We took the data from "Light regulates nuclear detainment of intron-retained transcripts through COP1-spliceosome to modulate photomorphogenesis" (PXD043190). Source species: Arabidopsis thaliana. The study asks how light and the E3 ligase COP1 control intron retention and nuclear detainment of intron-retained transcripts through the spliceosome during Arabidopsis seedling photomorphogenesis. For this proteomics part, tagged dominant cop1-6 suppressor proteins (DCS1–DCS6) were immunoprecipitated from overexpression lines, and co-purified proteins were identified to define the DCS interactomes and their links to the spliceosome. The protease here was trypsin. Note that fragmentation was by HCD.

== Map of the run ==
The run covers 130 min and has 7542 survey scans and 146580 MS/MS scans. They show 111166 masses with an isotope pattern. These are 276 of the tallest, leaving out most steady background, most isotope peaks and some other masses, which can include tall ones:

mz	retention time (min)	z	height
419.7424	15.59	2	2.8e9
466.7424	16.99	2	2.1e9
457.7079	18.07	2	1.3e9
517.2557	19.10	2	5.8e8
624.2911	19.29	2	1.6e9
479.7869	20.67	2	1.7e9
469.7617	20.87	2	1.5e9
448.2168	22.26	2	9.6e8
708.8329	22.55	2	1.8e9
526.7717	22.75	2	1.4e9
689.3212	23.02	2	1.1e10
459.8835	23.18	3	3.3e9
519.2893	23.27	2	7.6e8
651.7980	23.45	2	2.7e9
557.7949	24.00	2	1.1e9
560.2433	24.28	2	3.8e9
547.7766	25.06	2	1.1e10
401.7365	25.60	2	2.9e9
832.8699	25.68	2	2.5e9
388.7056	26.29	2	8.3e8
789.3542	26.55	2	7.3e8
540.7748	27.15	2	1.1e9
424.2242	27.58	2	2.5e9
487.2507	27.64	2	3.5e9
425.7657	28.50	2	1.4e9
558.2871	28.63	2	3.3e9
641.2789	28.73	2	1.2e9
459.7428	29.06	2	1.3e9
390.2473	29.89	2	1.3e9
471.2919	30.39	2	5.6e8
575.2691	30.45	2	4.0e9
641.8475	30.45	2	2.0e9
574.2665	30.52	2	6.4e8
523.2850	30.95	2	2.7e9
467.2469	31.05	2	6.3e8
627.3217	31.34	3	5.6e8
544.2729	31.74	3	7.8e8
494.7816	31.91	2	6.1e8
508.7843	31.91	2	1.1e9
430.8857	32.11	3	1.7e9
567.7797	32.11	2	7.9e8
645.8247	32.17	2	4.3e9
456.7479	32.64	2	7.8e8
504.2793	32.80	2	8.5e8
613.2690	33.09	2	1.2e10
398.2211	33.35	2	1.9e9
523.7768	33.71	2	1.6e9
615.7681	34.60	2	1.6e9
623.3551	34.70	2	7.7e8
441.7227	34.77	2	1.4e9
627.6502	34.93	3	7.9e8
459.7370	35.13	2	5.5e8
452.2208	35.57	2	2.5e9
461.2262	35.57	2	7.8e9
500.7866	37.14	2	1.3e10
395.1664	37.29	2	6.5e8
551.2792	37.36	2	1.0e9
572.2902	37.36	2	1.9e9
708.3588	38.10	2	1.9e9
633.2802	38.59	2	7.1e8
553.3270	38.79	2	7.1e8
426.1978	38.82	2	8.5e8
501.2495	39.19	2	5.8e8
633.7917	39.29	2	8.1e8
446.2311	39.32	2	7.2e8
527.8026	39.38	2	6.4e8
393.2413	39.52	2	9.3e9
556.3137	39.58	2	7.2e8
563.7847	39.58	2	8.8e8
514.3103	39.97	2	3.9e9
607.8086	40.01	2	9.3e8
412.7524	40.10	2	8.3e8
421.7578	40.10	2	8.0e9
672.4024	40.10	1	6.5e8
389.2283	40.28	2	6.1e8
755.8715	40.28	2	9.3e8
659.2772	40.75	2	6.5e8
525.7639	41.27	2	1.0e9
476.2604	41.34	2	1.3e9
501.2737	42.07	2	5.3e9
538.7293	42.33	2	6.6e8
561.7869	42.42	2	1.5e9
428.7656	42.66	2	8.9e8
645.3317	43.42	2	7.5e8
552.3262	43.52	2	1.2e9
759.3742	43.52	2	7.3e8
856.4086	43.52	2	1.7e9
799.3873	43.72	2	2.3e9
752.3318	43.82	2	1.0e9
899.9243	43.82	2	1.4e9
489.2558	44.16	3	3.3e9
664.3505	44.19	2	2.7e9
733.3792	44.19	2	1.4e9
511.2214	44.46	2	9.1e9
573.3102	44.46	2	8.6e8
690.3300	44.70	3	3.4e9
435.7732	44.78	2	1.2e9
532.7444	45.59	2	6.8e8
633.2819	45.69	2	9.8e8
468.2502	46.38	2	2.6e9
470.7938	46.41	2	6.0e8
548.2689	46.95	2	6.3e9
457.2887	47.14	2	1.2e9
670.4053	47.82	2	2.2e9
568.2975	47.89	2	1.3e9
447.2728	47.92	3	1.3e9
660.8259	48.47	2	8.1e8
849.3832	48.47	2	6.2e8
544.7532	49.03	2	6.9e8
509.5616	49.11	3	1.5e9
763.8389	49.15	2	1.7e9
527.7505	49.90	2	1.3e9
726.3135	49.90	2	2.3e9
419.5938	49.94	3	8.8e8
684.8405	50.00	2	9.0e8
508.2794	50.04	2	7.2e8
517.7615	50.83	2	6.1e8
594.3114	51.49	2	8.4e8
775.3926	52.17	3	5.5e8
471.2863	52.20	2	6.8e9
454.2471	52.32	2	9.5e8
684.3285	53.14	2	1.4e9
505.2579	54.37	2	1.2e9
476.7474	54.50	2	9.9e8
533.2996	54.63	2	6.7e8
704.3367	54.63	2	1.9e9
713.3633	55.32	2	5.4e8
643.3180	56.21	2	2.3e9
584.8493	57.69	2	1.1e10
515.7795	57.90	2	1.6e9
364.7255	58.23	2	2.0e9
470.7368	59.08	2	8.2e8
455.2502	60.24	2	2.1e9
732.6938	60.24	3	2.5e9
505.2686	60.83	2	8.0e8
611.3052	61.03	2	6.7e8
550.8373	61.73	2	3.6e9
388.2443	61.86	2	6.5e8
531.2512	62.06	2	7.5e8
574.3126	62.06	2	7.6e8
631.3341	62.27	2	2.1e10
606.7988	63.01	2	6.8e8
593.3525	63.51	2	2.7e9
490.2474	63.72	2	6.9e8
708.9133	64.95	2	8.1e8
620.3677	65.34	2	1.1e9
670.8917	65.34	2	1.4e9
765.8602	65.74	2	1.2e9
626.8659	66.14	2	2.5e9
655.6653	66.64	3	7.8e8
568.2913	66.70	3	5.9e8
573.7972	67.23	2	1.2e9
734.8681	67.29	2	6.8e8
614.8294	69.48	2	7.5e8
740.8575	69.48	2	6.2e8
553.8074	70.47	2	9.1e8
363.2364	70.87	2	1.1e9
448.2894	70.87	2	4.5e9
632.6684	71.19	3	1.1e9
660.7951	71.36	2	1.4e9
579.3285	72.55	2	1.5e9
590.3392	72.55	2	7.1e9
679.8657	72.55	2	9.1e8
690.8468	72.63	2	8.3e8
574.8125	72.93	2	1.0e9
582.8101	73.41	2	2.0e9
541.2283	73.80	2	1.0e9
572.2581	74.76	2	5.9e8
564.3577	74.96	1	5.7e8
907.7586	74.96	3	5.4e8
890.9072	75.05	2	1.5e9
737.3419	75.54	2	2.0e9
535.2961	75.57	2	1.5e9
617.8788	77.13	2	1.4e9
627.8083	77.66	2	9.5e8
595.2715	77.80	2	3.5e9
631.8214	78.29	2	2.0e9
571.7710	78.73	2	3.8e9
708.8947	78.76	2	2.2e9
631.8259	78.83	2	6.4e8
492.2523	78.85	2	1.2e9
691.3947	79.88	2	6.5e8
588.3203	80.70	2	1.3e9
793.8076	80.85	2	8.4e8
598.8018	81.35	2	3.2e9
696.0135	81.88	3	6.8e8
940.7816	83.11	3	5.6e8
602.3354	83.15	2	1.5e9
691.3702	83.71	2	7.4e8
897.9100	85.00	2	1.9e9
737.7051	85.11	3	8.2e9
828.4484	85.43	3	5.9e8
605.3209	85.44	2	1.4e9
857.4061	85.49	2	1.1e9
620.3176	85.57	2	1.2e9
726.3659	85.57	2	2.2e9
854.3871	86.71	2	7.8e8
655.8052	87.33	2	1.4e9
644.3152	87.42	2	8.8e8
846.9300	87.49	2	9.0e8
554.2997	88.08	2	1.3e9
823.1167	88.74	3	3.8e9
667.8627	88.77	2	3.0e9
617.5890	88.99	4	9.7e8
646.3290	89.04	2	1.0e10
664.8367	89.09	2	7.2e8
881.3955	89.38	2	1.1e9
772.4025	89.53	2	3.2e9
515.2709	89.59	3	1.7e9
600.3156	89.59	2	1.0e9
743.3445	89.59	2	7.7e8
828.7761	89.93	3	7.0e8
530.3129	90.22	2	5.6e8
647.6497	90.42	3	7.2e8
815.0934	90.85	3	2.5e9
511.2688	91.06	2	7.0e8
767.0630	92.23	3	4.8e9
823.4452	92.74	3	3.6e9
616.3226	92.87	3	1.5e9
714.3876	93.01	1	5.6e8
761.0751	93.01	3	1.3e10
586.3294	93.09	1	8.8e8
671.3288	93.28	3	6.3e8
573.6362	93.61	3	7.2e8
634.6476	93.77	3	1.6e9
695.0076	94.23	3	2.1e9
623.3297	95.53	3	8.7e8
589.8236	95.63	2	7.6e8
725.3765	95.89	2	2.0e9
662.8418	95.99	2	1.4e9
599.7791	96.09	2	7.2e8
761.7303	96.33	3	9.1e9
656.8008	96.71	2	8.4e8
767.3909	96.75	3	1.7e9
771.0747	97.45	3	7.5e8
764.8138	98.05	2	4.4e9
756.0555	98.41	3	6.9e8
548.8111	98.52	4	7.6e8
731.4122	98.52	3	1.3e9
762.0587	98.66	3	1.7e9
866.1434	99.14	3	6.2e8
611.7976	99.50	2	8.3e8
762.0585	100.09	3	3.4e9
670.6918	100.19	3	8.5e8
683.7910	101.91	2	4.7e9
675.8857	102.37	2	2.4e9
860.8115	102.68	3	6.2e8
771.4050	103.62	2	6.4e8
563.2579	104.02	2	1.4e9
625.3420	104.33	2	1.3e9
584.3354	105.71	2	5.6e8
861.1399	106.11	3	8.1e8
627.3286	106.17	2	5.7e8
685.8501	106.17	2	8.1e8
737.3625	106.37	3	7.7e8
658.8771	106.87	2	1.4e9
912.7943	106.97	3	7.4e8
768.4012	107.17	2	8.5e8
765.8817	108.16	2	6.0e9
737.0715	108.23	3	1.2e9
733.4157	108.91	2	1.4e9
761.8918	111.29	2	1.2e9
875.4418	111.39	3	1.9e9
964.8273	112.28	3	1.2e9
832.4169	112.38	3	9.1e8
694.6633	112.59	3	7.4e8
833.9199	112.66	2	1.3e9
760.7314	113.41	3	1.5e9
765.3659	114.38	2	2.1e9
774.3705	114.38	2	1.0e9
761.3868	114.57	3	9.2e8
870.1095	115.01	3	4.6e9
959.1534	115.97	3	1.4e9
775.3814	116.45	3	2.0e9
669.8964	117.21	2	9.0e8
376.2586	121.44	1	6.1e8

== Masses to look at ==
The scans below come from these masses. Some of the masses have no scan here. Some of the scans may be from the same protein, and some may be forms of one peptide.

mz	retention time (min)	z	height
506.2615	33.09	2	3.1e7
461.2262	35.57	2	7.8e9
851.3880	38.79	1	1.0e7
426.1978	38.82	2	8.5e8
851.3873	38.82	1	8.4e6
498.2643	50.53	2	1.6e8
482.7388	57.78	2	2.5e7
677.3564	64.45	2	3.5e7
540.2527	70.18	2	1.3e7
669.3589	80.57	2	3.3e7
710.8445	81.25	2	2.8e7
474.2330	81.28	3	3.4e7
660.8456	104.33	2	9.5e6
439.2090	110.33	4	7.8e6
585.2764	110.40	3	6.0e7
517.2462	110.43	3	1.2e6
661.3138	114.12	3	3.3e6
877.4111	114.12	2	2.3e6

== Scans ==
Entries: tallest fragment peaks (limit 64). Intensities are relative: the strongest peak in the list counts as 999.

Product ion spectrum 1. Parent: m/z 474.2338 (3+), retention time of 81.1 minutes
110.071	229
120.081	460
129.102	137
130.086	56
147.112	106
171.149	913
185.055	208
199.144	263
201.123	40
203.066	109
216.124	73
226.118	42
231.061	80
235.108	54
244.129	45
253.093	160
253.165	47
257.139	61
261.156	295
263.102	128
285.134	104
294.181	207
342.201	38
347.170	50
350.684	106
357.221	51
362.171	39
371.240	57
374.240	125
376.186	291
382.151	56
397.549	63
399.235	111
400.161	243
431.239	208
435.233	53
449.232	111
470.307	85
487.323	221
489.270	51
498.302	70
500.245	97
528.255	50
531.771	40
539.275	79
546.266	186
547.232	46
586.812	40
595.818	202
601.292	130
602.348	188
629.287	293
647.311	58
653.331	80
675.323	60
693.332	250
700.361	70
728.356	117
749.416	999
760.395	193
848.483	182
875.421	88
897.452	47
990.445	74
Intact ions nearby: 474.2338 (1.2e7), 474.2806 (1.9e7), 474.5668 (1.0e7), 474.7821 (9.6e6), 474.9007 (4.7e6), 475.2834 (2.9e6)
Peaks accounted for:
y1 +K	147.112
y2 +F	294.181
y3 +H	431.239
y3^2	216.124
y4 +D	546.266
y5 +F	693.332
y5^2	347.170
y8^2 +REV	539.275
y9^2 +I	595.818
y9^3	397.549
y10^2 +D	653.331
b2 +DD	231.061
b4 +IR	500.245
b5 +E	629.287
b6 +V	728.356
b7 +F	875.421
b8 +D	990.445
y1-H2O	129.102
y1-NH3	130.086
y4-H2O	528.255
y5-H2O	675.323
y9-H2O^2	586.812
a2	203.066
a5	601.292
a6	700.361
int VFD	362.171
int EVF	376.186
int IRE	399.235
int FDH	400.161
int IREV	498.302
int FDHF	547.232
immonium H	110.071
immonium F	120.081
Best hit: DDIREVFDHFK
ID confidence: very strong
Lower-ranked matches: none in contention
From: DEAD-box ATP-dependent RNA helicase 35 (RH35, Q9LU46)

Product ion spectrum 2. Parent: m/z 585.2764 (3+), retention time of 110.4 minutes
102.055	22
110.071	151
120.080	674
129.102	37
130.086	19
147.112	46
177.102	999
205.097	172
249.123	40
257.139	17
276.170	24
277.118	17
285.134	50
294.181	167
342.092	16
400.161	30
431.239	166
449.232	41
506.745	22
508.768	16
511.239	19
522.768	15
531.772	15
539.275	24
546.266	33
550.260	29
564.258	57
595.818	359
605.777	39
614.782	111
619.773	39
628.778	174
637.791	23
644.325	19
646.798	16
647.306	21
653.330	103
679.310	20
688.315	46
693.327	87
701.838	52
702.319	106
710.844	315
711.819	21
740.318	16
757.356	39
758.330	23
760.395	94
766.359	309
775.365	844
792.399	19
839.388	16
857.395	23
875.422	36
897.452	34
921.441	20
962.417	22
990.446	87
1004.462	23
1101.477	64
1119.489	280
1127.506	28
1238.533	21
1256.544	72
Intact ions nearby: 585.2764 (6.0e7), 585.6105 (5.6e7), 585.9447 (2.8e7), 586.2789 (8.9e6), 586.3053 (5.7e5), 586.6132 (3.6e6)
Relative to scan 1, this peptide measures about 333.13 Da heavier. The peaks in common include that scan's y1, y2, y3, y4, y5, y8^2, y9^2 and y10^2. Shifted by that mass: scan 1's b5 to 962.417 (b8 here).
Peaks accounted for:
y1 +K	147.112
y2 +F	294.181
y3 +H	431.239
y4 +D	546.266
y5 +F	693.327
y6 +V	792.399
y7 +E	921.441
y8^2 +R	539.275
y9^2 +I	595.818
y10^2 +D	653.330
y11^2 +D	710.844
y12^2 +E	775.365
b2 +GF	205.097
b8	962.417
y1-H2O	129.102
y1-NH3	130.086
y2-H2O	276.170
y10-H2O^2	644.325
y11-H2O^2	701.838
y12-H2O^2	766.359
a2	177.102
int FE-CO	249.123
int HF-CO	257.139
int FE	277.118
int HF	285.134
int FDH	400.161
immonium E	102.055
immonium H	110.071
immonium F	120.080
Best hit: GFEDDIREVFDHFK
ID confidence: very strong
Lower-ranked matches: none in contention
From: DEAD-box ATP-dependent RNA helicase 35 (RH35, Q9LU46)

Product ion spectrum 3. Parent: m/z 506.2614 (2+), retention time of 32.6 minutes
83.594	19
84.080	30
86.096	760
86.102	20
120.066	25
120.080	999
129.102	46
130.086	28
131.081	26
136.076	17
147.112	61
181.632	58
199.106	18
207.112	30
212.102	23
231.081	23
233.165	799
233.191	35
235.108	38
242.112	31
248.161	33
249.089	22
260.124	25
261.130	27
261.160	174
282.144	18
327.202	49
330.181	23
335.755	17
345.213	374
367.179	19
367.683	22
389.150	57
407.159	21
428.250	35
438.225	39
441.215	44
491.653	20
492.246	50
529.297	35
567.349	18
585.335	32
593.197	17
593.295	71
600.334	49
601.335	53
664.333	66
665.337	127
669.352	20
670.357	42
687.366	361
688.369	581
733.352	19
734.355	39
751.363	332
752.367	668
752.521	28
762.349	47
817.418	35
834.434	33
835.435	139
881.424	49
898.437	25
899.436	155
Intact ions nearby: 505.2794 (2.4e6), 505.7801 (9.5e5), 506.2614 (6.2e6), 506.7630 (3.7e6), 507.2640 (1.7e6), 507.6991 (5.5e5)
Peaks accounted for:
y1 +K	147.112
y2 +T	248.161
y3 +P	345.213
y4 +M(+15.99)	492.246
y5 +T	593.295
y6 +A	664.333
y7 +S	751.363
y8 +F	898.437
b2 +LF	261.160
y1-H2O	129.102
y1-NH3	130.086
y3-H2O	327.202
y4-CH4SO	428.250
y5-CH4SO	529.297
y6-CH4SO	600.334
y7-CH4SO	687.366
y7-H2O	733.352
y7-H2O^2	367.179
y8-CH4SO	834.434
b3-H2O	330.181
a2	233.165
int PT	199.106
int FS-CO	207.112
int TM(+15.99)-H2O	231.081
int FS	235.108
int SAT-H2O	242.112
int TM(+15.99)	249.089
int SAT	260.124
int SATM(+15.99)	407.159
immonium K-NH3	84.080
immonium L/I	86.096
immonium F	120.080
Best hit: LFSATM(+15.99)PTK
ID confidence: very strong
Lower-ranked matches: none in contention
From: DEAD-box ATP-dependent RNA helicase 35 (RH35, Q9LU46)

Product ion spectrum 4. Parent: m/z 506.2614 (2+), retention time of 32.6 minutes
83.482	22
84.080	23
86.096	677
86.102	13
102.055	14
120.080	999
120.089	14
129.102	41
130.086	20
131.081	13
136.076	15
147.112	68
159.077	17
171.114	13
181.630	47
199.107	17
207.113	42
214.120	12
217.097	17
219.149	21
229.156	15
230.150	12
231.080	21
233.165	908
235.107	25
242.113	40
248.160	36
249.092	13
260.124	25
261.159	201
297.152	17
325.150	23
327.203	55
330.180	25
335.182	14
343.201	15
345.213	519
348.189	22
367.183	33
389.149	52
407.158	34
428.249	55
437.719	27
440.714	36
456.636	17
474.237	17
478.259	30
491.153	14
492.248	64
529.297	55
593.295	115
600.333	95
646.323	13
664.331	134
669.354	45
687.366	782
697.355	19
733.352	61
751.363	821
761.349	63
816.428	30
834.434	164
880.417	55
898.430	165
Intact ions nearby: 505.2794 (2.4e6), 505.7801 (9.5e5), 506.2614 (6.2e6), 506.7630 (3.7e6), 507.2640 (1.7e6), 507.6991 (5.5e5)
The same precursor as scan 3 and at about the same time. Shared peaks include scan 3's y1, y2, y3, y4, y5, y6, y7 and y8.
Peaks accounted for:
y1 +K	147.112
y2 +T	248.160
y3 +P	345.213
y4 +M(+15.99)	492.248
y5 +T	593.295
y5^2	297.152
y6 +A	664.331
y7 +S	751.363
y8 +F	898.430
b2 +LF	261.159
b3 +S	348.189
y1-H2O	129.102
y1-NH3	130.086
y2-H2O	230.150
y3-H2O	327.203
y4-CH4SO	428.249
y4-H2O	474.237
y5-CH4SO	529.297
y6-CH4SO	600.333
y6-H2O	646.323
y7-CH4SO	687.366
y7-H2O	733.352
y7-H2O^2	367.183
y8-CH4SO	834.434
y8-H2O	880.417
y8-H2O^2	440.714
b3-H2O	330.180
a2	233.165
int SA-CO	131.081
int SA	159.077
int PT-CO	171.114
int PT	199.107
int FS-CO	207.113
int FS-H2O	217.097
int TM(+15.99)-H2O	231.080
int FS	235.107
int SAT-H2O	242.113
int TM(+15.99)	249.092
int SAT	260.124
int SATM(+15.99)	407.158
immonium K-NH3	84.080
immonium L/I	86.096
immonium F	120.080
Best hit: LFSATM(+15.99)PTK
ID confidence: very strong
Lower-ranked matches: none in contention
From: DEAD-box ATP-dependent RNA helicase 35 (RH35, Q9LU46)

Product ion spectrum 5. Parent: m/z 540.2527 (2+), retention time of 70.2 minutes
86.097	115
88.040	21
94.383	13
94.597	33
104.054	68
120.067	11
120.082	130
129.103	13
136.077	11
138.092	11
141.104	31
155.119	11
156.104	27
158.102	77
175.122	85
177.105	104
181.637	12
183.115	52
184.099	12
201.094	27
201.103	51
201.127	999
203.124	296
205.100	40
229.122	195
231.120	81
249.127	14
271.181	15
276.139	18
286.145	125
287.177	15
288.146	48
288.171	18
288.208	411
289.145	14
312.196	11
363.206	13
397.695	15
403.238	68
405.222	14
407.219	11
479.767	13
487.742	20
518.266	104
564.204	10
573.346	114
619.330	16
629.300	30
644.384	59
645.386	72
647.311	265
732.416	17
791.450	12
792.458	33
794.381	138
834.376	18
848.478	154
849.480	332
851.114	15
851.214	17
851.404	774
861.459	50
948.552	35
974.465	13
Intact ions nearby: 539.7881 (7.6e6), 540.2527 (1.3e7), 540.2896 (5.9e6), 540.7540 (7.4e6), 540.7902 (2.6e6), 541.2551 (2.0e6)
Peaks accounted for:
y1 +R	175.122
y2 +I	288.208
y3 +D	403.238
y4 +D	518.266
y5 +E	647.311
y6 +F	794.381
y6^2	397.695
y7 +G	851.404
b2 +DL	229.122
b3 +G	286.145
y2-NH3	271.181
y5-H2O	629.300
y7-NH3	834.376
a1	88.040
a2	201.127
int GF-CO	177.105
int GF	205.100
immonium L/I	86.097
immonium F	120.082
Best hit: DLGFEDDIR
ID confidence: very strong
Lower-ranked matches: none in contention
From: DEAD-box ATP-dependent RNA helicase 35 (RH35, Q9LU46) (or a close relative)

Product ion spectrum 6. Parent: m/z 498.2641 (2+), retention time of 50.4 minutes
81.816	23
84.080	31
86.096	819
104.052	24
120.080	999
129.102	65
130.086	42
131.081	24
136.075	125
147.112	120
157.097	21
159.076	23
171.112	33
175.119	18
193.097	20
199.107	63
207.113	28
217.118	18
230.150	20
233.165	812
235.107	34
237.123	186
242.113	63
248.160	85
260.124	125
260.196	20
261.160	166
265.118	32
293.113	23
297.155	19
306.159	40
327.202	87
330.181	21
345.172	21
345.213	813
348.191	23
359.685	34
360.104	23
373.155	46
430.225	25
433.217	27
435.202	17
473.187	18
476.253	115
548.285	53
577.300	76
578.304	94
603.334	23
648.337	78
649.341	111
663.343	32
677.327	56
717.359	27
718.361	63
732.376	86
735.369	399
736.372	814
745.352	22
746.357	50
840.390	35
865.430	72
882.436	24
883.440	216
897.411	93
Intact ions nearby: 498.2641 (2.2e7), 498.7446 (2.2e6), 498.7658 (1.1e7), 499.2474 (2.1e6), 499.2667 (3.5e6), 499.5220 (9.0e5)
Relative to scan 3, this peptide measures about 15.99 Da lighter. The peaks in common include scan 3's b2, y1, y2 and y3. Moved by the same mass: scan 3's y4 to 476.253, y5 to 577.300, y6 to 648.337, y7 to 735.369, y8 to 882.436.
Peaks accounted for:
y1 +K	147.112
y2 +T	248.160
y3 +P	345.213
y4 +M	476.253
y5 +T	577.300
y6 +A	648.337
y7 +S	735.369
y8 +F	882.436
b2 +LF	261.160
b3 +S	348.191
y1-H2O	129.102
y1-NH3	130.086
y2-H2O	230.150
y3-H2O	327.202
y7-H2O	717.359
b3-H2O	330.181
a2	233.165
int SA-CO	131.081
int SA	159.076
int PT-CO	171.112
int PT	199.107
int FS-CO	207.113
int FS	235.107
int SAT-H2O	242.113
int SAT	260.124
immonium K-NH3	84.080
immonium L/I	86.096
immonium M	104.052
immonium F	120.080
Best hit: LFSATMPTK
ID confidence: very strong
Lower-ranked matches: none in contention
From: DEAD-box ATP-dependent RNA helicase 35 (RH35, Q9LU46)

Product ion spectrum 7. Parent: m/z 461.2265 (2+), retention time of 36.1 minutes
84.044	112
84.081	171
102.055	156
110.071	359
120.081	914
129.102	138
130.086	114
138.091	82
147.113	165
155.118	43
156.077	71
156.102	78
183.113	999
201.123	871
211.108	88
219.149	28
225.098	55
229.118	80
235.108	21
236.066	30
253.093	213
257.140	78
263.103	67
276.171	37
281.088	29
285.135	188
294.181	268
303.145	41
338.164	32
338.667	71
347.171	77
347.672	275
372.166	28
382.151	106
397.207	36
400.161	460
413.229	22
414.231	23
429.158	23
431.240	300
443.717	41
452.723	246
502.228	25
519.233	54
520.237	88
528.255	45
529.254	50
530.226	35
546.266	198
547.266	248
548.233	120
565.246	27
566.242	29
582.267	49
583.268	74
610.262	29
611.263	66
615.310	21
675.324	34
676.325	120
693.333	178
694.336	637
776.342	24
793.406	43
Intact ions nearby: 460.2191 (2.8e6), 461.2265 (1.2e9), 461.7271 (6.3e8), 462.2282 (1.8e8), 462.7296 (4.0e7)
Against scan 1, this peptide measures about 499.24 Da lighter. Recurring here: scan 1's y1, y2, y3, y4, y5 and y5^2. Shifted by that mass: that scan's b6 to 229.118 (b2 here).
Peaks accounted for:
y1 +K	147.113
y2 +F	294.181
y3 +H	431.240
y4 +D	546.266
y5 +F	693.333
y5^2	347.171
b2 +EV	229.118
y1-H2O	129.102
y1-NH3	130.086
y2-H2O	276.171
y3-H2O	413.229
y4-H2O	528.255
y5-H2O	675.324
y5-H2O^2	338.164
b2-H2O	211.108
b5-H2O	610.262
a1	102.055
a2	201.123
int DH-CO	225.098
int FD-CO	235.108
int DH	253.093
int HF-CO	257.140
int FD	263.103
int HF	285.135
int FDH	400.161
immonium E-H2O	84.044
immonium K-NH3	84.081
immonium H	110.071
immonium F	120.081
Best hit: EVFDHFK
ID confidence: very strong
Lower-ranked matches: none in contention
From: DEAD-box ATP-dependent RNA helicase 35 (RH35, Q9LU46)

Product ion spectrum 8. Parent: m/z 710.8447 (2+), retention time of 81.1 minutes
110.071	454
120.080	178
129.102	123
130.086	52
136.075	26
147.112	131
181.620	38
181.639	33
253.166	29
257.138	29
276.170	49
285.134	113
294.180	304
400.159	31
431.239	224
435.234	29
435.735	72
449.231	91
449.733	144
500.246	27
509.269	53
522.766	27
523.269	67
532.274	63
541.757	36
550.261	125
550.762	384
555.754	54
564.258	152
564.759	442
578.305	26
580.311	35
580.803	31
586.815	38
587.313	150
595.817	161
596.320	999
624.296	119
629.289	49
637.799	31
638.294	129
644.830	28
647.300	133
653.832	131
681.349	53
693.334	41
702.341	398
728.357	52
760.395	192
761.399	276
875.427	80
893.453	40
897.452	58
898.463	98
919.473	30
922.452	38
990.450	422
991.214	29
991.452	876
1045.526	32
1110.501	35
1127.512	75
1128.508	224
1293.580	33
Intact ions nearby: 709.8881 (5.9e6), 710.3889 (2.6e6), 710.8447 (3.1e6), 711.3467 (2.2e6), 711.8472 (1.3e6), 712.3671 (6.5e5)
The same neutral mass as scan 1, in a different charge state and at about the same time. The peaks in common include that scan's b6, b7, b8, y1, y2, y3, y5 and y9^2.
Peaks accounted for:
y1 +K	147.112
y2 +F	294.180
y3 +H	431.239
y5 +FD	693.334
y9^2	595.817
b4	500.246
b5 +E	629.289
b6 +V	728.357
b7 +F	875.427
b8 +D	990.450
b9 +H	1127.512
b9^2	564.258
b10^2 +F	637.799
y1-H2O	129.102
y1-NH3	130.086
y2-H2O	276.170
y9-H2O^2	586.815
y9-NH3^2	587.313
int FDH	400.159
immonium H	110.071
immonium F	120.080
Best hit: DDIREVFDHFK
ID confidence: very strong
Lower-ranked matches: none in contention
From: DEAD-box ATP-dependent RNA helicase 35 (RH35, Q9LU46)

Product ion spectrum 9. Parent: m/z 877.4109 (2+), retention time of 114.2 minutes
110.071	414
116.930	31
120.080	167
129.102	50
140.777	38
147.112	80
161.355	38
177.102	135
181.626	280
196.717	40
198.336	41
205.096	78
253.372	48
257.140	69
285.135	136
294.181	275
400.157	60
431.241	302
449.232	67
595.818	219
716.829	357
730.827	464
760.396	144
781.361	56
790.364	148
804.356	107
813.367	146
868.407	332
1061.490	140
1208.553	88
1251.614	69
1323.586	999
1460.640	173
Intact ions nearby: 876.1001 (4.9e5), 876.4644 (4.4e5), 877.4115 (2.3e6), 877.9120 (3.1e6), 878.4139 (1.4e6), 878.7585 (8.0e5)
Same neutral mass as scan 2, in a different charge state, but 4 min later. Shared peaks include that scan's b2, y1, y2, y3 and y9^2.
Peaks accounted for:
y1 +K	147.112
y2 +F	294.181
y3 +H	431.241
y9^2	595.818
b2 +GF	205.096
b9	1061.490
b10 +F	1208.553
b11 +D	1323.586
b12 +H	1460.640
b12^2	730.827
b13^2 +F	804.356
y1-H2O	129.102
a2	177.102
p-H2O^2	868.407
int HF-CO	257.140
int HF	285.135
int FDH	400.157
immonium H	110.071
immonium F	120.080
Best hit: GFEDDIREVFDHFK
ID confidence: very strong
Lower-ranked matches: none in contention
From: DEAD-box ATP-dependent RNA helicase 35 (RH35, Q9LU46)

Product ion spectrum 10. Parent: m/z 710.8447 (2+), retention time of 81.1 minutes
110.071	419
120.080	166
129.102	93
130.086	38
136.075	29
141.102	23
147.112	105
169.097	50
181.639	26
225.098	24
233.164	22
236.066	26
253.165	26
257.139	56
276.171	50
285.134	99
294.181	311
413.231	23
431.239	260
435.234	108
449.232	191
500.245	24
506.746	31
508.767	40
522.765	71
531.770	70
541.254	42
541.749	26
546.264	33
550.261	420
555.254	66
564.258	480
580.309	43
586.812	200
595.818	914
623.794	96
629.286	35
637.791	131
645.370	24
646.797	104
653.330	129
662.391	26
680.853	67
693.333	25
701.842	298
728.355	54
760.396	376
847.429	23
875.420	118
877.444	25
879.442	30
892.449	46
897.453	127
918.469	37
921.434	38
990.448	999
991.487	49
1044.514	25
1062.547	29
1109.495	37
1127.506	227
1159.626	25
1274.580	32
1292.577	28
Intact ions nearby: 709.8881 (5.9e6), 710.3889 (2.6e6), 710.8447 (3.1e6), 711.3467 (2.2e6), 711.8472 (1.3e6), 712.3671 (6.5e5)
The same precursor as scan 8 and at about the same time. The peaks in common include that scan's b9, b9^2, b10^2, y1, y2, y3, y5 and y9^2.
Peaks accounted for:
y1 +K	147.112
y2 +F	294.181
y3 +H	431.239
y4 +D	546.264
y5 +F	693.333
y9^2	595.818
y10^2 +D	653.330
b4	500.245
b5 +E	629.286
b6 +V	728.355
b7 +F	875.420
b8 +D	990.448
b9 +H	1127.506
b9^2	564.258
b10 +F	1274.580
b10^2	637.791
y1-H2O	129.102
y1-NH3	130.086
y2-H2O	276.171
y3-H2O	413.231
y9-H2O^2	586.812
b9-H2O	1109.495
b9-H2O^2	555.254
a7	847.429
p-H2O^2	701.842
int HF-CO	257.139
int HF	285.134
immonium H	110.071
immonium F	120.080
Best hit: DDIREVFDHFK
ID confidence: very strong
Lower-ranked matches: none in contention
From: DEAD-box ATP-dependent RNA helicase 35 (RH35, Q9LU46)

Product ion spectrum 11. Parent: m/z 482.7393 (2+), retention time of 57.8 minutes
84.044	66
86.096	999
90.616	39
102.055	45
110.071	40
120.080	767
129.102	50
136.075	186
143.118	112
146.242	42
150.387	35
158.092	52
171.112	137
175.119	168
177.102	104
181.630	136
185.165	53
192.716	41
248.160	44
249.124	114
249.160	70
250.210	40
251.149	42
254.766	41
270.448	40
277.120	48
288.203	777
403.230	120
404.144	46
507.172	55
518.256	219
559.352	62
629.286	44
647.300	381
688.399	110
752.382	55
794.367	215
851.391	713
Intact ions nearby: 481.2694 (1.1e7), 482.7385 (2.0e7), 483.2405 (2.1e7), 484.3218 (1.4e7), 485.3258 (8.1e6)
Relative to scan 5, the neutral mass is about 115.03 Da lighter. Shared peaks include that scan's y1, y2, y3, y4, y5, y6 and y7. Shifted by that mass: that scan's b3 to 171.112 (b2 here).
Peaks accounted for:
y1 +R	175.119
y2 +I	288.203
y3 +D	403.230
y4 +D	518.256
y5 +E	647.300
y6 +F	794.367
y7 +G	851.391
b2 +LG	171.112
y1-NH3	158.092
y5-H2O	629.286
a2	143.118
int FE-CO	249.124
int FE	277.120
int FEDD	507.172
immonium E-H2O	84.044
immonium L/I	86.096
immonium E	102.055
immonium F	120.080
Best hit: LGFEDDIR
ID confidence: very strong
Lower-ranked matches: none in contention
From: DEAD-box ATP-dependent RNA helicase 35 (RH35, Q9LU46) (or a close relative)

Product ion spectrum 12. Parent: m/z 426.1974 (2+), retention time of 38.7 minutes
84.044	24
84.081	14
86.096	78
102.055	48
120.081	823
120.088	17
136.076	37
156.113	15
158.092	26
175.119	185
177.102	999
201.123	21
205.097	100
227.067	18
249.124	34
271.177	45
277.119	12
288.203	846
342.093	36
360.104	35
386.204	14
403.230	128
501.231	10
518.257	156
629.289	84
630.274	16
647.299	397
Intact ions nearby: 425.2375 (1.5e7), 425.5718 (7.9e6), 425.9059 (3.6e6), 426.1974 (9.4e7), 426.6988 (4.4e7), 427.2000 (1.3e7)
Relative to scan 11, the neutral mass is about 113.08 Da lighter. Recurring here: scan 11's y1, y2, y3, y4 and y5.
Peaks accounted for:
y1 +R	175.119
y2 +I	288.203
y3 +D	403.230
y4 +D	518.257
y5 +E	647.299
b2 +GF	205.097
y1-NH3	158.092
y2-NH3	271.177
y3-NH3	386.204
y4-NH3	501.231
y5-H2O	629.289
y5-NH3	630.274
a2	177.102
int FE-CO	249.124
int FE	277.119
int EDD-H2O	342.093
int EDD	360.104
immonium E-H2O	84.044
immonium L/I	86.096
immonium E	102.055
immonium F	120.081
Best hit: GFEDDIR
ID confidence: very strong
Lower-ranked matches: none in contention
From: DEAD-box ATP-dependent RNA helicase 35 (RH35, Q9LU46) (or a close relative)

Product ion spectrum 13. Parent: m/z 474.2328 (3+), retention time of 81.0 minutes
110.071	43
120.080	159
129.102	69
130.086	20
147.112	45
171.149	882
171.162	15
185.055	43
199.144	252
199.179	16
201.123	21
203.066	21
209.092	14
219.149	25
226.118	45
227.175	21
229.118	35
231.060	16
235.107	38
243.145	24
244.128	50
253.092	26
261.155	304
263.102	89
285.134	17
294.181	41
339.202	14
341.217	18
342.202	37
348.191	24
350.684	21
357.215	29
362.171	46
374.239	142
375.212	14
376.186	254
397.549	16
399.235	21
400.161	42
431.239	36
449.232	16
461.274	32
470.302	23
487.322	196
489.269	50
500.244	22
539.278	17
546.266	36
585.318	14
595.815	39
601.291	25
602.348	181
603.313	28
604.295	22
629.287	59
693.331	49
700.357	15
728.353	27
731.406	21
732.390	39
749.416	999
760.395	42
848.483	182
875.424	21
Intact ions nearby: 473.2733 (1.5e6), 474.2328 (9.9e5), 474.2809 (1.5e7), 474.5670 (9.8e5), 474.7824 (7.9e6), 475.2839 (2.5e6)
The same neutral mass as scan 8, at another charge and at about the same time. Recurring here: that scan's b5, b6, b7, y1, y2, y3, y5 and y9^2.
Peaks accounted for:
y1 +K	147.112
y2 +F	294.181
y3 +H	431.239
y4 +D	546.266
y5 +F	693.331
y8^2 +REV	539.278
y9^2 +I	595.815
y9^3	397.549
b2 +DD	231.060
b4 +IR	500.244
b5 +E	629.287
b6 +V	728.353
b7 +F	875.424
y1-H2O	129.102
y1-NH3	130.086
a2	203.066
a5	601.291
a6	700.357
immonium H	110.071
immonium F	120.080
Best hit: DDIREVFDHFK
ID confidence: strong
Lower-ranked matches: none in contention
From: DEAD-box ATP-dependent RNA helicase 35 (RH35, Q9LU46)

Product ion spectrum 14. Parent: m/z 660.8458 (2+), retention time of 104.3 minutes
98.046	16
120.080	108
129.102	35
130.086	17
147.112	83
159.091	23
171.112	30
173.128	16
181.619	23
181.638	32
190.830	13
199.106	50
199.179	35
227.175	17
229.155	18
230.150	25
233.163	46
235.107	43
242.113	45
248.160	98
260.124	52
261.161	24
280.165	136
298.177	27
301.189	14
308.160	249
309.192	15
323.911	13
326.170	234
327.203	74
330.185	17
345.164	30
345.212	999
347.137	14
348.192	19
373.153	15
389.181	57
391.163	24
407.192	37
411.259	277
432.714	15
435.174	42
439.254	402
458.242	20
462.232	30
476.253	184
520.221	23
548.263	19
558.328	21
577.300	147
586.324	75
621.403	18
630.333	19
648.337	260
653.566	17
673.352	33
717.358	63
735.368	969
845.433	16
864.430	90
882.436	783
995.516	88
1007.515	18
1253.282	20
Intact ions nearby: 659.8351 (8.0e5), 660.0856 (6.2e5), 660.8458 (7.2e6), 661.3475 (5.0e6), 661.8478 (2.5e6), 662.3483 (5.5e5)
Relative to scan 6, the neutral mass is about 325.16 Da heavier. Shared peaks include that scan's y1, y2, y3, y4, y5, y6, y7 and y8. Shifted by that mass: that scan's b2 to 586.324 (b5 here), b3 to 673.352 (b6 here).
Peaks accounted for:
y1 +K	147.112
y2 +T	248.160
y3 +P	345.212
y4 +M	476.253
y5 +T	577.300
y6 +A	648.337
y7 +S	735.368
y8 +F	882.436
y9 +L	995.516
b3 +(-17.03)-QTL	326.170
b4 +L	439.254
b5 +F	586.324
b6 +S	673.352
b8 +AT	845.433
y1-H2O	129.102
y1-NH3	130.086
y2-H2O	230.150
y3-H2O	327.203
y4-H2O	458.242
y7-H2O	717.358
y8-H2O	864.430
y8-H2O^2	432.714
b3-H2O	308.160
a3	298.177
a4	411.259
a5	558.328
int PT-CO	171.112
int PT	199.106
int LL-CO	199.179
int LL	227.175
int LF-CO	233.163
int FS	235.107
int SAT-H2O	242.113
int SAT	260.124
int LF	261.161
int LFS	348.192
int SATM	391.163
int FSAT	407.192
immonium F	120.080
Best hit: (-17.03)-QTLLFSATMPTK
ID confidence: very strong
Lower-ranked matches: none in contention
From: DEAD-box ATP-dependent RNA helicase 35 (RH35, Q9LU46)

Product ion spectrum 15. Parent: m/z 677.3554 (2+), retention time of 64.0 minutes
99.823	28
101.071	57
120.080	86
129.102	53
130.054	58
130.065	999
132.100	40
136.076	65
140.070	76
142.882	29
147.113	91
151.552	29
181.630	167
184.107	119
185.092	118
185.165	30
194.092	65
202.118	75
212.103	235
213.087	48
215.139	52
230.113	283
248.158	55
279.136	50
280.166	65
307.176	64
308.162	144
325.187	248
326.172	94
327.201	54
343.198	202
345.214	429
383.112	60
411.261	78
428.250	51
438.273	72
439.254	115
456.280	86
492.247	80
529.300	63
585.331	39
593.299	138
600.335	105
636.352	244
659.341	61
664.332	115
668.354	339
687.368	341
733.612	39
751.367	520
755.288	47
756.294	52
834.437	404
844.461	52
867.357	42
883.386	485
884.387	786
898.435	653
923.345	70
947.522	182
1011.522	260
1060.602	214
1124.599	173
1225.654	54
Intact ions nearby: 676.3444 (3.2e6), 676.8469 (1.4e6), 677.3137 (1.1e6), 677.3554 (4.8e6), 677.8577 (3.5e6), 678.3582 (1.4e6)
Relative to scan 3, the neutral mass is about 342.19 Da heavier. Recurring here: that scan's y1, y2, y3, y4, y5, y6, y7 and y8.
Peaks accounted for:
y1 +K	147.113
y2 +T	248.158
y3 +P	345.214
y4 +M(+15.99)	492.247
y5 +T	593.299
y6 +A	664.332
y7 +S	751.367
y8 +F	898.435
y9 +L	1011.522
y10 +L	1124.599
y11 +T	1225.654
b2 +QT	230.113
b3 +L	343.198
b4 +L	456.280
y1-H2O	129.102
y3-H2O	327.201
y4-CH4SO	428.250
y5-CH4SO	529.300
y6-CH4SO	600.335
y7-CH4SO	687.368
y8-CH4SO	834.437
y9-CH4SO	947.522
y10-CH4SO	1060.602
b2-H2O	212.103
b2-NH3	213.087
b3-H2O	325.187
b3-NH3	326.172
b4-H2O	438.273
b4-NH3	439.254
b5-H2O	585.331
b8-H2O	844.461
a1	101.071
a2	202.118
p-H2O^2	668.354
int TL	215.139
immonium F	120.080
Best hit: QTLLFSATM(+15.99)PTK
ID confidence: very strong
Lower-ranked matches: none in contention
From: DEAD-box ATP-dependent RNA helicase 35 (RH35, Q9LU46)

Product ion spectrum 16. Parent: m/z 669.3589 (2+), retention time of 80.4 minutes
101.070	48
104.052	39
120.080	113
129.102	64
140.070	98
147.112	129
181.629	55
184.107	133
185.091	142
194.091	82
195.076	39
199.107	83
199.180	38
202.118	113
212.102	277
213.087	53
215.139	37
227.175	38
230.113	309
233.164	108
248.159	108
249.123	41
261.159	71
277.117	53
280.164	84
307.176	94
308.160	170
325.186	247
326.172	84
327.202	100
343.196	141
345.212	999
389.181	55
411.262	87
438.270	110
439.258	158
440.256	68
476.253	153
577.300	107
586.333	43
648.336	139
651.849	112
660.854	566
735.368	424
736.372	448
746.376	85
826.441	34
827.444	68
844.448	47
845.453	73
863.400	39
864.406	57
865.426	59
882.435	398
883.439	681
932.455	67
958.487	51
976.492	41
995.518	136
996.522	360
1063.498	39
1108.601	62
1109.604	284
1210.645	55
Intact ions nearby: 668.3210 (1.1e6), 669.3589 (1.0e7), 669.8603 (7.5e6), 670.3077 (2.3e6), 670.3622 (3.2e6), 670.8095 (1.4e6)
Compared with scan 15, the neutral mass is about 15.99 Da lighter. Recurring here: scan 15's b2, b3, y1, y2 and y3. Shifted by that mass: scan 15's y4 to 476.253, y5 to 577.300, y6 to 648.336, y7 to 735.368, y8 to 882.435.
Peaks accounted for:
y1 +K	147.112
y2 +T	248.159
y3 +P	345.212
y4 +M	476.253
y5 +T	577.300
y6 +A	648.336
y7 +S	735.368
y8 +F	882.435
y9 +L	995.518
y10 +L	1108.601
b2 +QT	230.113
b3 +L	343.196
y1-H2O	129.102
y3-H2O	327.202
b2-H2O	212.102
b2-NH3	213.087
b3-H2O	325.186
b3-NH3	326.172
b4-H2O	438.270
b4-NH3	439.258
b8-H2O	844.448
a1	101.070
a2	202.118
int PT	199.107
int LL-CO	199.180
int TL	215.139
int LL	227.175
int LF-CO	233.164
int LF	261.159
immonium M	104.052
immonium F	120.080
Best hit: QTLLFSATMPTK
ID confidence: very strong
Lower-ranked matches: none in contention
From: DEAD-box ATP-dependent RNA helicase 35 (RH35, Q9LU46)

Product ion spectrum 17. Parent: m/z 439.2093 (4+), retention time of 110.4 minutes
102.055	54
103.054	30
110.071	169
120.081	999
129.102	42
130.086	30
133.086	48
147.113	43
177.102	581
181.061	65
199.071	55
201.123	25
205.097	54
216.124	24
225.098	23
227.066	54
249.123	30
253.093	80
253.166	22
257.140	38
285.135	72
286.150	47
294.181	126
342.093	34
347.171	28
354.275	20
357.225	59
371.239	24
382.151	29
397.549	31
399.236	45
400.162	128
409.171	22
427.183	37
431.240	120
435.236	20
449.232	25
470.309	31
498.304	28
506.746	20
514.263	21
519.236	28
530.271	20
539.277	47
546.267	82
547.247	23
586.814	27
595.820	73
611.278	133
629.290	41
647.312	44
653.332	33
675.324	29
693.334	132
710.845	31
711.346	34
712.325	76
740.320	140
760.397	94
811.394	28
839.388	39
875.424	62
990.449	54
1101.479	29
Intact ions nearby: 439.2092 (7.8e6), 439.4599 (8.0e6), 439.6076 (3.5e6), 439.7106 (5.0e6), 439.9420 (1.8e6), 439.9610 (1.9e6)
Same neutral mass as scan 2, in a different charge state and at about the same time. Shared peaks include that scan's y2, y3, y4, y5, y8^2, y9^2, y10^2 and y11^2.
Peaks accounted for:
y1 +K	147.113
y2 +F	294.181
y3 +H	431.240
y3^2	216.124
y4 +D	546.267
y5 +F	693.334
y5^2	347.171
y8^2 +REV	539.277
y9^2 +I	595.820
y9^3	397.549
y10^2 +D	653.332
y11^2 +D	710.845
b2 +GF	205.097
y1-H2O	129.102
y1-NH3	130.086
y5-H2O	675.324
y8-H2O^2	530.271
y9-H2O^2	586.814
a2	177.102
int DH-CO	225.098
int DH	253.093
int HF-CO	257.140
int HF	285.135
int RE	286.150
int IRE	399.236
int FDH	400.162
int IREV	498.304
int DIRE	514.263
immonium E	102.055
immonium H	110.071
immonium F	120.081
y11^2 iso1	711.346
Best hit: GFEDDIREVFDHFK
ID confidence: very strong
Lower-ranked matches: none in contention
From: DEAD-box ATP-dependent RNA helicase 35 (RH35, Q9LU46)

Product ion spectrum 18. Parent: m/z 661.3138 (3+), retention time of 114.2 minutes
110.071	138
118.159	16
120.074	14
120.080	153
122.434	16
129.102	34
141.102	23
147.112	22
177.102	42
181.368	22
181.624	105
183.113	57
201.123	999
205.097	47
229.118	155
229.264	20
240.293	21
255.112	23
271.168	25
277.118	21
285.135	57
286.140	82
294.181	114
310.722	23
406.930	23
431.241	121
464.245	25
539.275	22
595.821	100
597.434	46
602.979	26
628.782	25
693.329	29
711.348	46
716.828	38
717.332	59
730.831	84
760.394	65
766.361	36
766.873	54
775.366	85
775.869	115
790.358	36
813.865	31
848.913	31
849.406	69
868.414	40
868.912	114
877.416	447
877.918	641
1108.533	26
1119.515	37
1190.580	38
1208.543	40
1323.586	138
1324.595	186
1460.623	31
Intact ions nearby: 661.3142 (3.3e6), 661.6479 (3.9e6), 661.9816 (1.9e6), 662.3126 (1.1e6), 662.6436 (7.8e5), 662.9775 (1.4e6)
Against scan 17, the neutral mass is about 228.11 Da heavier. The peaks in common include scan 17's y1, y2, y3, y5, y8^2 and y9^2.
Peaks accounted for:
y1 +K	147.112
y2 +F	294.181
y3 +H	431.241
y5 +FD	693.329
y8^2 +REV	539.275
y9^2 +I	595.821
y12^2 +EDD	775.366
y13^2 +F	848.913
y14^2 +G	877.416
b2 +DL	229.118
b3 +G	286.140
y1-H2O	129.102
y12-H2O^2	766.361
y14-H2O^2	868.414
y14-NH3^2	868.912
a2	201.123
int GF-CO	177.102
int GF	205.097
int FE	277.118
int HF	285.135
immonium H	110.071
immonium F	120.080
y12^2 iso1	775.869
y14^2 iso1	877.918
Best hit: DLGFEDDIREVFDHFK
ID confidence: very strong
Lower-ranked matches: none in contention
From: DEAD-box ATP-dependent RNA helicase 35 (RH35, Q9LU46)

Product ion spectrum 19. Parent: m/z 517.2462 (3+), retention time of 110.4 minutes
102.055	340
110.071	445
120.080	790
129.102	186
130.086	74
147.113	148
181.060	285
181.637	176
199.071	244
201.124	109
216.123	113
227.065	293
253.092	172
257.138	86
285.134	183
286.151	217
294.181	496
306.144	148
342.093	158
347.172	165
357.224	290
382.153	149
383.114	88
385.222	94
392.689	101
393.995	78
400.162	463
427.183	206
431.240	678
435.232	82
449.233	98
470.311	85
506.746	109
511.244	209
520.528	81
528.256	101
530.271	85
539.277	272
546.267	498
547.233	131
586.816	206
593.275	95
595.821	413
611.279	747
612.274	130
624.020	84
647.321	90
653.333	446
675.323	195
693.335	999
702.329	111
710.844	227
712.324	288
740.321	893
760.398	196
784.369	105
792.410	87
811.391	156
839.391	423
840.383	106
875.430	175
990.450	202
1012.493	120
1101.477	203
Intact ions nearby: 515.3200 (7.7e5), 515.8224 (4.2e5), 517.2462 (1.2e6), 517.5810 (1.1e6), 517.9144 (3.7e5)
Against scan 1, the neutral mass is about 129.04 Da heavier. The peaks in common include scan 1's y3, y3^2, y4, y5, y5^2, y8^2, y9^2 and y10^2.
Peaks accounted for:
y1 +K	147.113
y2 +F	294.181
y3 +H	431.240
y3^2	216.123
y4 +D	546.267
y5 +F	693.335
y5^2	347.172
y6 +V	792.410
y8^2 +RE	539.277
y9^2 +I	595.821
y10^2 +D	653.333
y11^2 +D	710.844
y1-H2O	129.102
y1-NH3	130.086
y4-H2O	528.256
y5-H2O	675.323
y8-H2O^2	530.271
y9-H2O^2	586.816
b2-H2O	227.065
b3-H2O	342.093
b5-H2O	611.279
b5-H2O^2	306.144
b6-H2O	740.321
b7-H2O	839.391
b7-NH3	840.383
b9-H2O	1101.477
a1	102.055
p-H2O^3	511.244
int DH	253.092
int HF-CO	257.138
int HF	285.134
int RE	286.151
int DIR	385.222
int FDH	400.162
int FDHF	547.233
immonium H	110.071
immonium F	120.080
Best hit: EDDIREVFDHFK
ID confidence: very strong
Lower-ranked matches: none in contention
From: DEAD-box ATP-dependent RNA helicase 35 (RH35, Q9LU46)

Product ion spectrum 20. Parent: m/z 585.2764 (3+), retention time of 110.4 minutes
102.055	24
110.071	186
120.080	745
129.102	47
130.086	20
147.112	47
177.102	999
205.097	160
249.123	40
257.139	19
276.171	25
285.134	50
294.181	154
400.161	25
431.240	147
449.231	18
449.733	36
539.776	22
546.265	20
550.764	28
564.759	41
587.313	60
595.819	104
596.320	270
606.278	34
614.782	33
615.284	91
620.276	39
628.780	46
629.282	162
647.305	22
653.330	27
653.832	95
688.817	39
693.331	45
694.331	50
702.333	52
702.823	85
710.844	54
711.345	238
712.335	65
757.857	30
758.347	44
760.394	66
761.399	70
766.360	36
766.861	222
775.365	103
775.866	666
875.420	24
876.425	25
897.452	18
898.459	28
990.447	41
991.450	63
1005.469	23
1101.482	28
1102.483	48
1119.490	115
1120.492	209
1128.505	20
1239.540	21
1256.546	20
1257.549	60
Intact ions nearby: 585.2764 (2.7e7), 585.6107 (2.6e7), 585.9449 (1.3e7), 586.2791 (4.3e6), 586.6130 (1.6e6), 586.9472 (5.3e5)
The same precursor as scan 2 and at about the same time. Recurring here: scan 2's y2, y3, y4, y5, y9^2, y10^2, y11^2 and y12^2.
Peaks accounted for:
y1 +K	147.112
y2 +F	294.181
y3 +H	431.240
y4 +D	546.265
y5 +F	693.331
y9^2	595.819
y10^2 +D	653.330
y11^2 +D	710.844
y12^2 +E	775.365
b2 +GF	205.097
y1-H2O	129.102
y1-NH3	130.086
y2-H2O	276.171
y11-NH3^2	702.333
y12-H2O^2	766.360
a2	177.102
int HF-CO	257.139
int HF	285.134
int FDH	400.161
immonium E	102.055
immonium H	110.071
immonium F	120.080
Best hit: GFEDDIREVFDHFK
ID confidence: very strong
Lower-ranked matches: none in contention
From: DEAD-box ATP-dependent RNA helicase 35 (RH35, Q9LU46)

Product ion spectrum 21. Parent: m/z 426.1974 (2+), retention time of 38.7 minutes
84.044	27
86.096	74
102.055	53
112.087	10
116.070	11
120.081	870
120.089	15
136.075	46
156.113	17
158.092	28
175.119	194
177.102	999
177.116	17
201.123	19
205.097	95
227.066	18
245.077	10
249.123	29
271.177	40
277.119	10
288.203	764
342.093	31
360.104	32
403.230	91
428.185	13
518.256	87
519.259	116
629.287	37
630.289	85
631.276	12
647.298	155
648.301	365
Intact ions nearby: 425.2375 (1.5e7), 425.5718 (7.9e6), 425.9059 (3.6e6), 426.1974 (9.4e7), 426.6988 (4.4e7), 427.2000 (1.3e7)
Same precursor as scan 12 and at about the same time. Recurring here: scan 12's b2, y1, y2, y3, y4 and y5.
Peaks accounted for:
y1 +R	175.119
y2 +I	288.203
y3 +D	403.230
y4 +D	518.256
y5 +E	647.298
b2 +GF	205.097
y1-NH3	158.092
y2-NH3	271.177
y5-H2O	629.287
a2	177.102
int ED-H2O	227.066
int ED	245.077
int FE-CO	249.123
int FE	277.119
int EDD-H2O	342.093
int EDD	360.104
immonium E-H2O	84.044
immonium L/I	86.096
immonium E	102.055
immonium R-NH3	112.087
immonium F	120.081
Best hit: GFEDDIR
ID confidence: very strong
Lower-ranked matches: none in contention
From: DEAD-box ATP-dependent RNA helicase 35 (RH35, Q9LU46) (or a close relative)

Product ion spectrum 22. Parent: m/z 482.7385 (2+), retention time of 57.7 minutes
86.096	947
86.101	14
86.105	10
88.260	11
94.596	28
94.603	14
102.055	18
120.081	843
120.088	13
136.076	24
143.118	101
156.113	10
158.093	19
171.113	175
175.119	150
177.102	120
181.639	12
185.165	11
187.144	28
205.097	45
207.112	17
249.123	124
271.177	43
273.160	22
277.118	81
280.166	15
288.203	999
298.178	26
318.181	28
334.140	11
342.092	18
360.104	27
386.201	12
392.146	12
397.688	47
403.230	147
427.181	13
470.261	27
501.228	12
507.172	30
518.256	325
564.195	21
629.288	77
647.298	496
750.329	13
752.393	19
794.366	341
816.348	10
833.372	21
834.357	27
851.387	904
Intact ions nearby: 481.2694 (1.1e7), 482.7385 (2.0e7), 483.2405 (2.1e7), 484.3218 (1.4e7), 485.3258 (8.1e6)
Same precursor as scan 11 and at about the same time. Shared peaks include scan 11's b2, y1, y2, y3, y4, y5, y6 and y7.
Peaks accounted for:
y1 +R	175.119
y2 +I	288.203
y3 +D	403.230
y4 +D	518.256
y5 +E	647.298
y6 +F	794.366
y6^2	397.688
y7 +G	851.387
b2 +LG	171.113
b3 +F	318.181
y1-NH3	158.093
y2-NH3	271.177
y3-NH3	386.201
y4-NH3	501.228
y5-H2O	629.288
y7-H2O	833.372
y7-NH3	834.357
a2	143.118
int GF-CO	177.102
int GF	205.097
int FE-CO	249.123
int FE	277.118
int GFE	334.140
int EDD-H2O	342.092
int EDD	360.104
int FED	392.146
int FEDD	507.172
immonium L/I	86.096
immonium E	102.055
immonium F	120.081
Best hit: LGFEDDIR
ID confidence: very strong
Lower-ranked matches: none in contention
From: DEAD-box ATP-dependent RNA helicase 35 (RH35, Q9LU46) (or a close relative)

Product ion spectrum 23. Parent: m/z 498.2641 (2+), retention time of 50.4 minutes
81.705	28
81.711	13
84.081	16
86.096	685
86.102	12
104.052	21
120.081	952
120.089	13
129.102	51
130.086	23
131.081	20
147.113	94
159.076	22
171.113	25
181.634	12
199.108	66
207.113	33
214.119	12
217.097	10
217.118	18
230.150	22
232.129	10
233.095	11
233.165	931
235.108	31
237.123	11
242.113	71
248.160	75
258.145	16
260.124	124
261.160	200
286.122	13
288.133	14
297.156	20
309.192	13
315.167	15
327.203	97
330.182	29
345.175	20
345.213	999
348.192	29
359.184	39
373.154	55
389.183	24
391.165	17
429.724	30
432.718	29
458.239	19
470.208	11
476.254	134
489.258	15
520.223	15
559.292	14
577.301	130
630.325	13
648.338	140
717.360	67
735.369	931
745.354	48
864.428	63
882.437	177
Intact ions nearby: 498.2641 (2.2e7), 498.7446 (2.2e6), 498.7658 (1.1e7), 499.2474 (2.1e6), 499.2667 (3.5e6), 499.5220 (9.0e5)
The same precursor as scan 6 and at about the same time. Recurring here: that scan's y1, y2, y3, y4, y5, y6, y7 and y8.
Peaks accounted for:
y1 +K	147.113
y2 +T	248.160
y3 +P	345.213
y4 +M	476.254
y5 +T	577.301
y6 +A	648.338
y7 +S	735.369
y8 +F	882.437
b2 +LF	261.160
b3 +S	348.192
y1-H2O	129.102
y1-NH3	130.086
y2-H2O	230.150
y3-H2O	327.203
y4-H2O	458.239
y5-H2O	559.292
y6-H2O	630.325
y7-H2O	717.360
y7-H2O^2	359.184
y8-H2O	864.428
y8-H2O^2	432.718
b3-H2O	330.182
a2	233.165
p-H2O^2	489.258
int SA-CO	131.081
int SA	159.076
int PT-CO	171.113
int PT	199.108
int FS-CO	207.113
int FS-H2O	217.097
int TM	233.095
int FS	235.108
int SAT-H2O	242.113
int SAT	260.124
int SATM	391.165
immonium K-NH3	84.081
immonium L/I	86.096
immonium M	104.052
immonium F	120.081
Best hit: LFSATMPTK
ID confidence: very strong
Lower-ranked matches: none in contention
From: DEAD-box ATP-dependent RNA helicase 35 (RH35, Q9LU46)

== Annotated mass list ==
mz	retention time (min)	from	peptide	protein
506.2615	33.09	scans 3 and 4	LFSATM(+15.99)PTK	RH35
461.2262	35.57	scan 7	EVFDHFK	RH35
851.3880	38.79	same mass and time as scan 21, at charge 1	GFEDDIR	RH35 (or a close relative)
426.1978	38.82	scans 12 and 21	GFEDDIR	RH35 (or a close relative)
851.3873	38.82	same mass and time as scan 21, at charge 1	GFEDDIR	RH35 (or a close relative)
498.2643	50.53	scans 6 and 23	LFSATMPTK	RH35
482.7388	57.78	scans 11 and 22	LGFEDDIR	RH35 (or a close relative)
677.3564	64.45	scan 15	QTLLFSATM(+15.99)PTK	RH35
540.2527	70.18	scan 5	DLGFEDDIR	RH35 (or a close relative)
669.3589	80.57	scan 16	QTLLFSATMPTK	RH35
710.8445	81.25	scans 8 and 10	DDIREVFDHFK	RH35
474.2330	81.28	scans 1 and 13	DDIREVFDHFK	RH35
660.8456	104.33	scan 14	(-17.03)-QTLLFSATMPTK	RH35
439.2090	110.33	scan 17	GFEDDIREVFDHFK	RH35
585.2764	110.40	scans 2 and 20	GFEDDIREVFDHFK	RH35
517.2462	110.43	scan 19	EDDIREVFDHFK	RH35
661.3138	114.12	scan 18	DLGFEDDIREVFDHFK	RH35
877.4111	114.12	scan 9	GFEDDIREVFDHFK	RH35

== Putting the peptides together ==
- Scans 1, 2, 3, 4, 5, 6, 7, 8, 9, 10, 11, 12, 13, 14, 15, 16, 17, 18, 19, 20, 21, 22 and 23: 10 peptides of DEAD-box ATP-dependent RNA helicase 35 (RH35, Q9LU46). These scans cover residues 316-331 and 335-346 of its 591 residues. 3 of the peptides could also come from a close relative.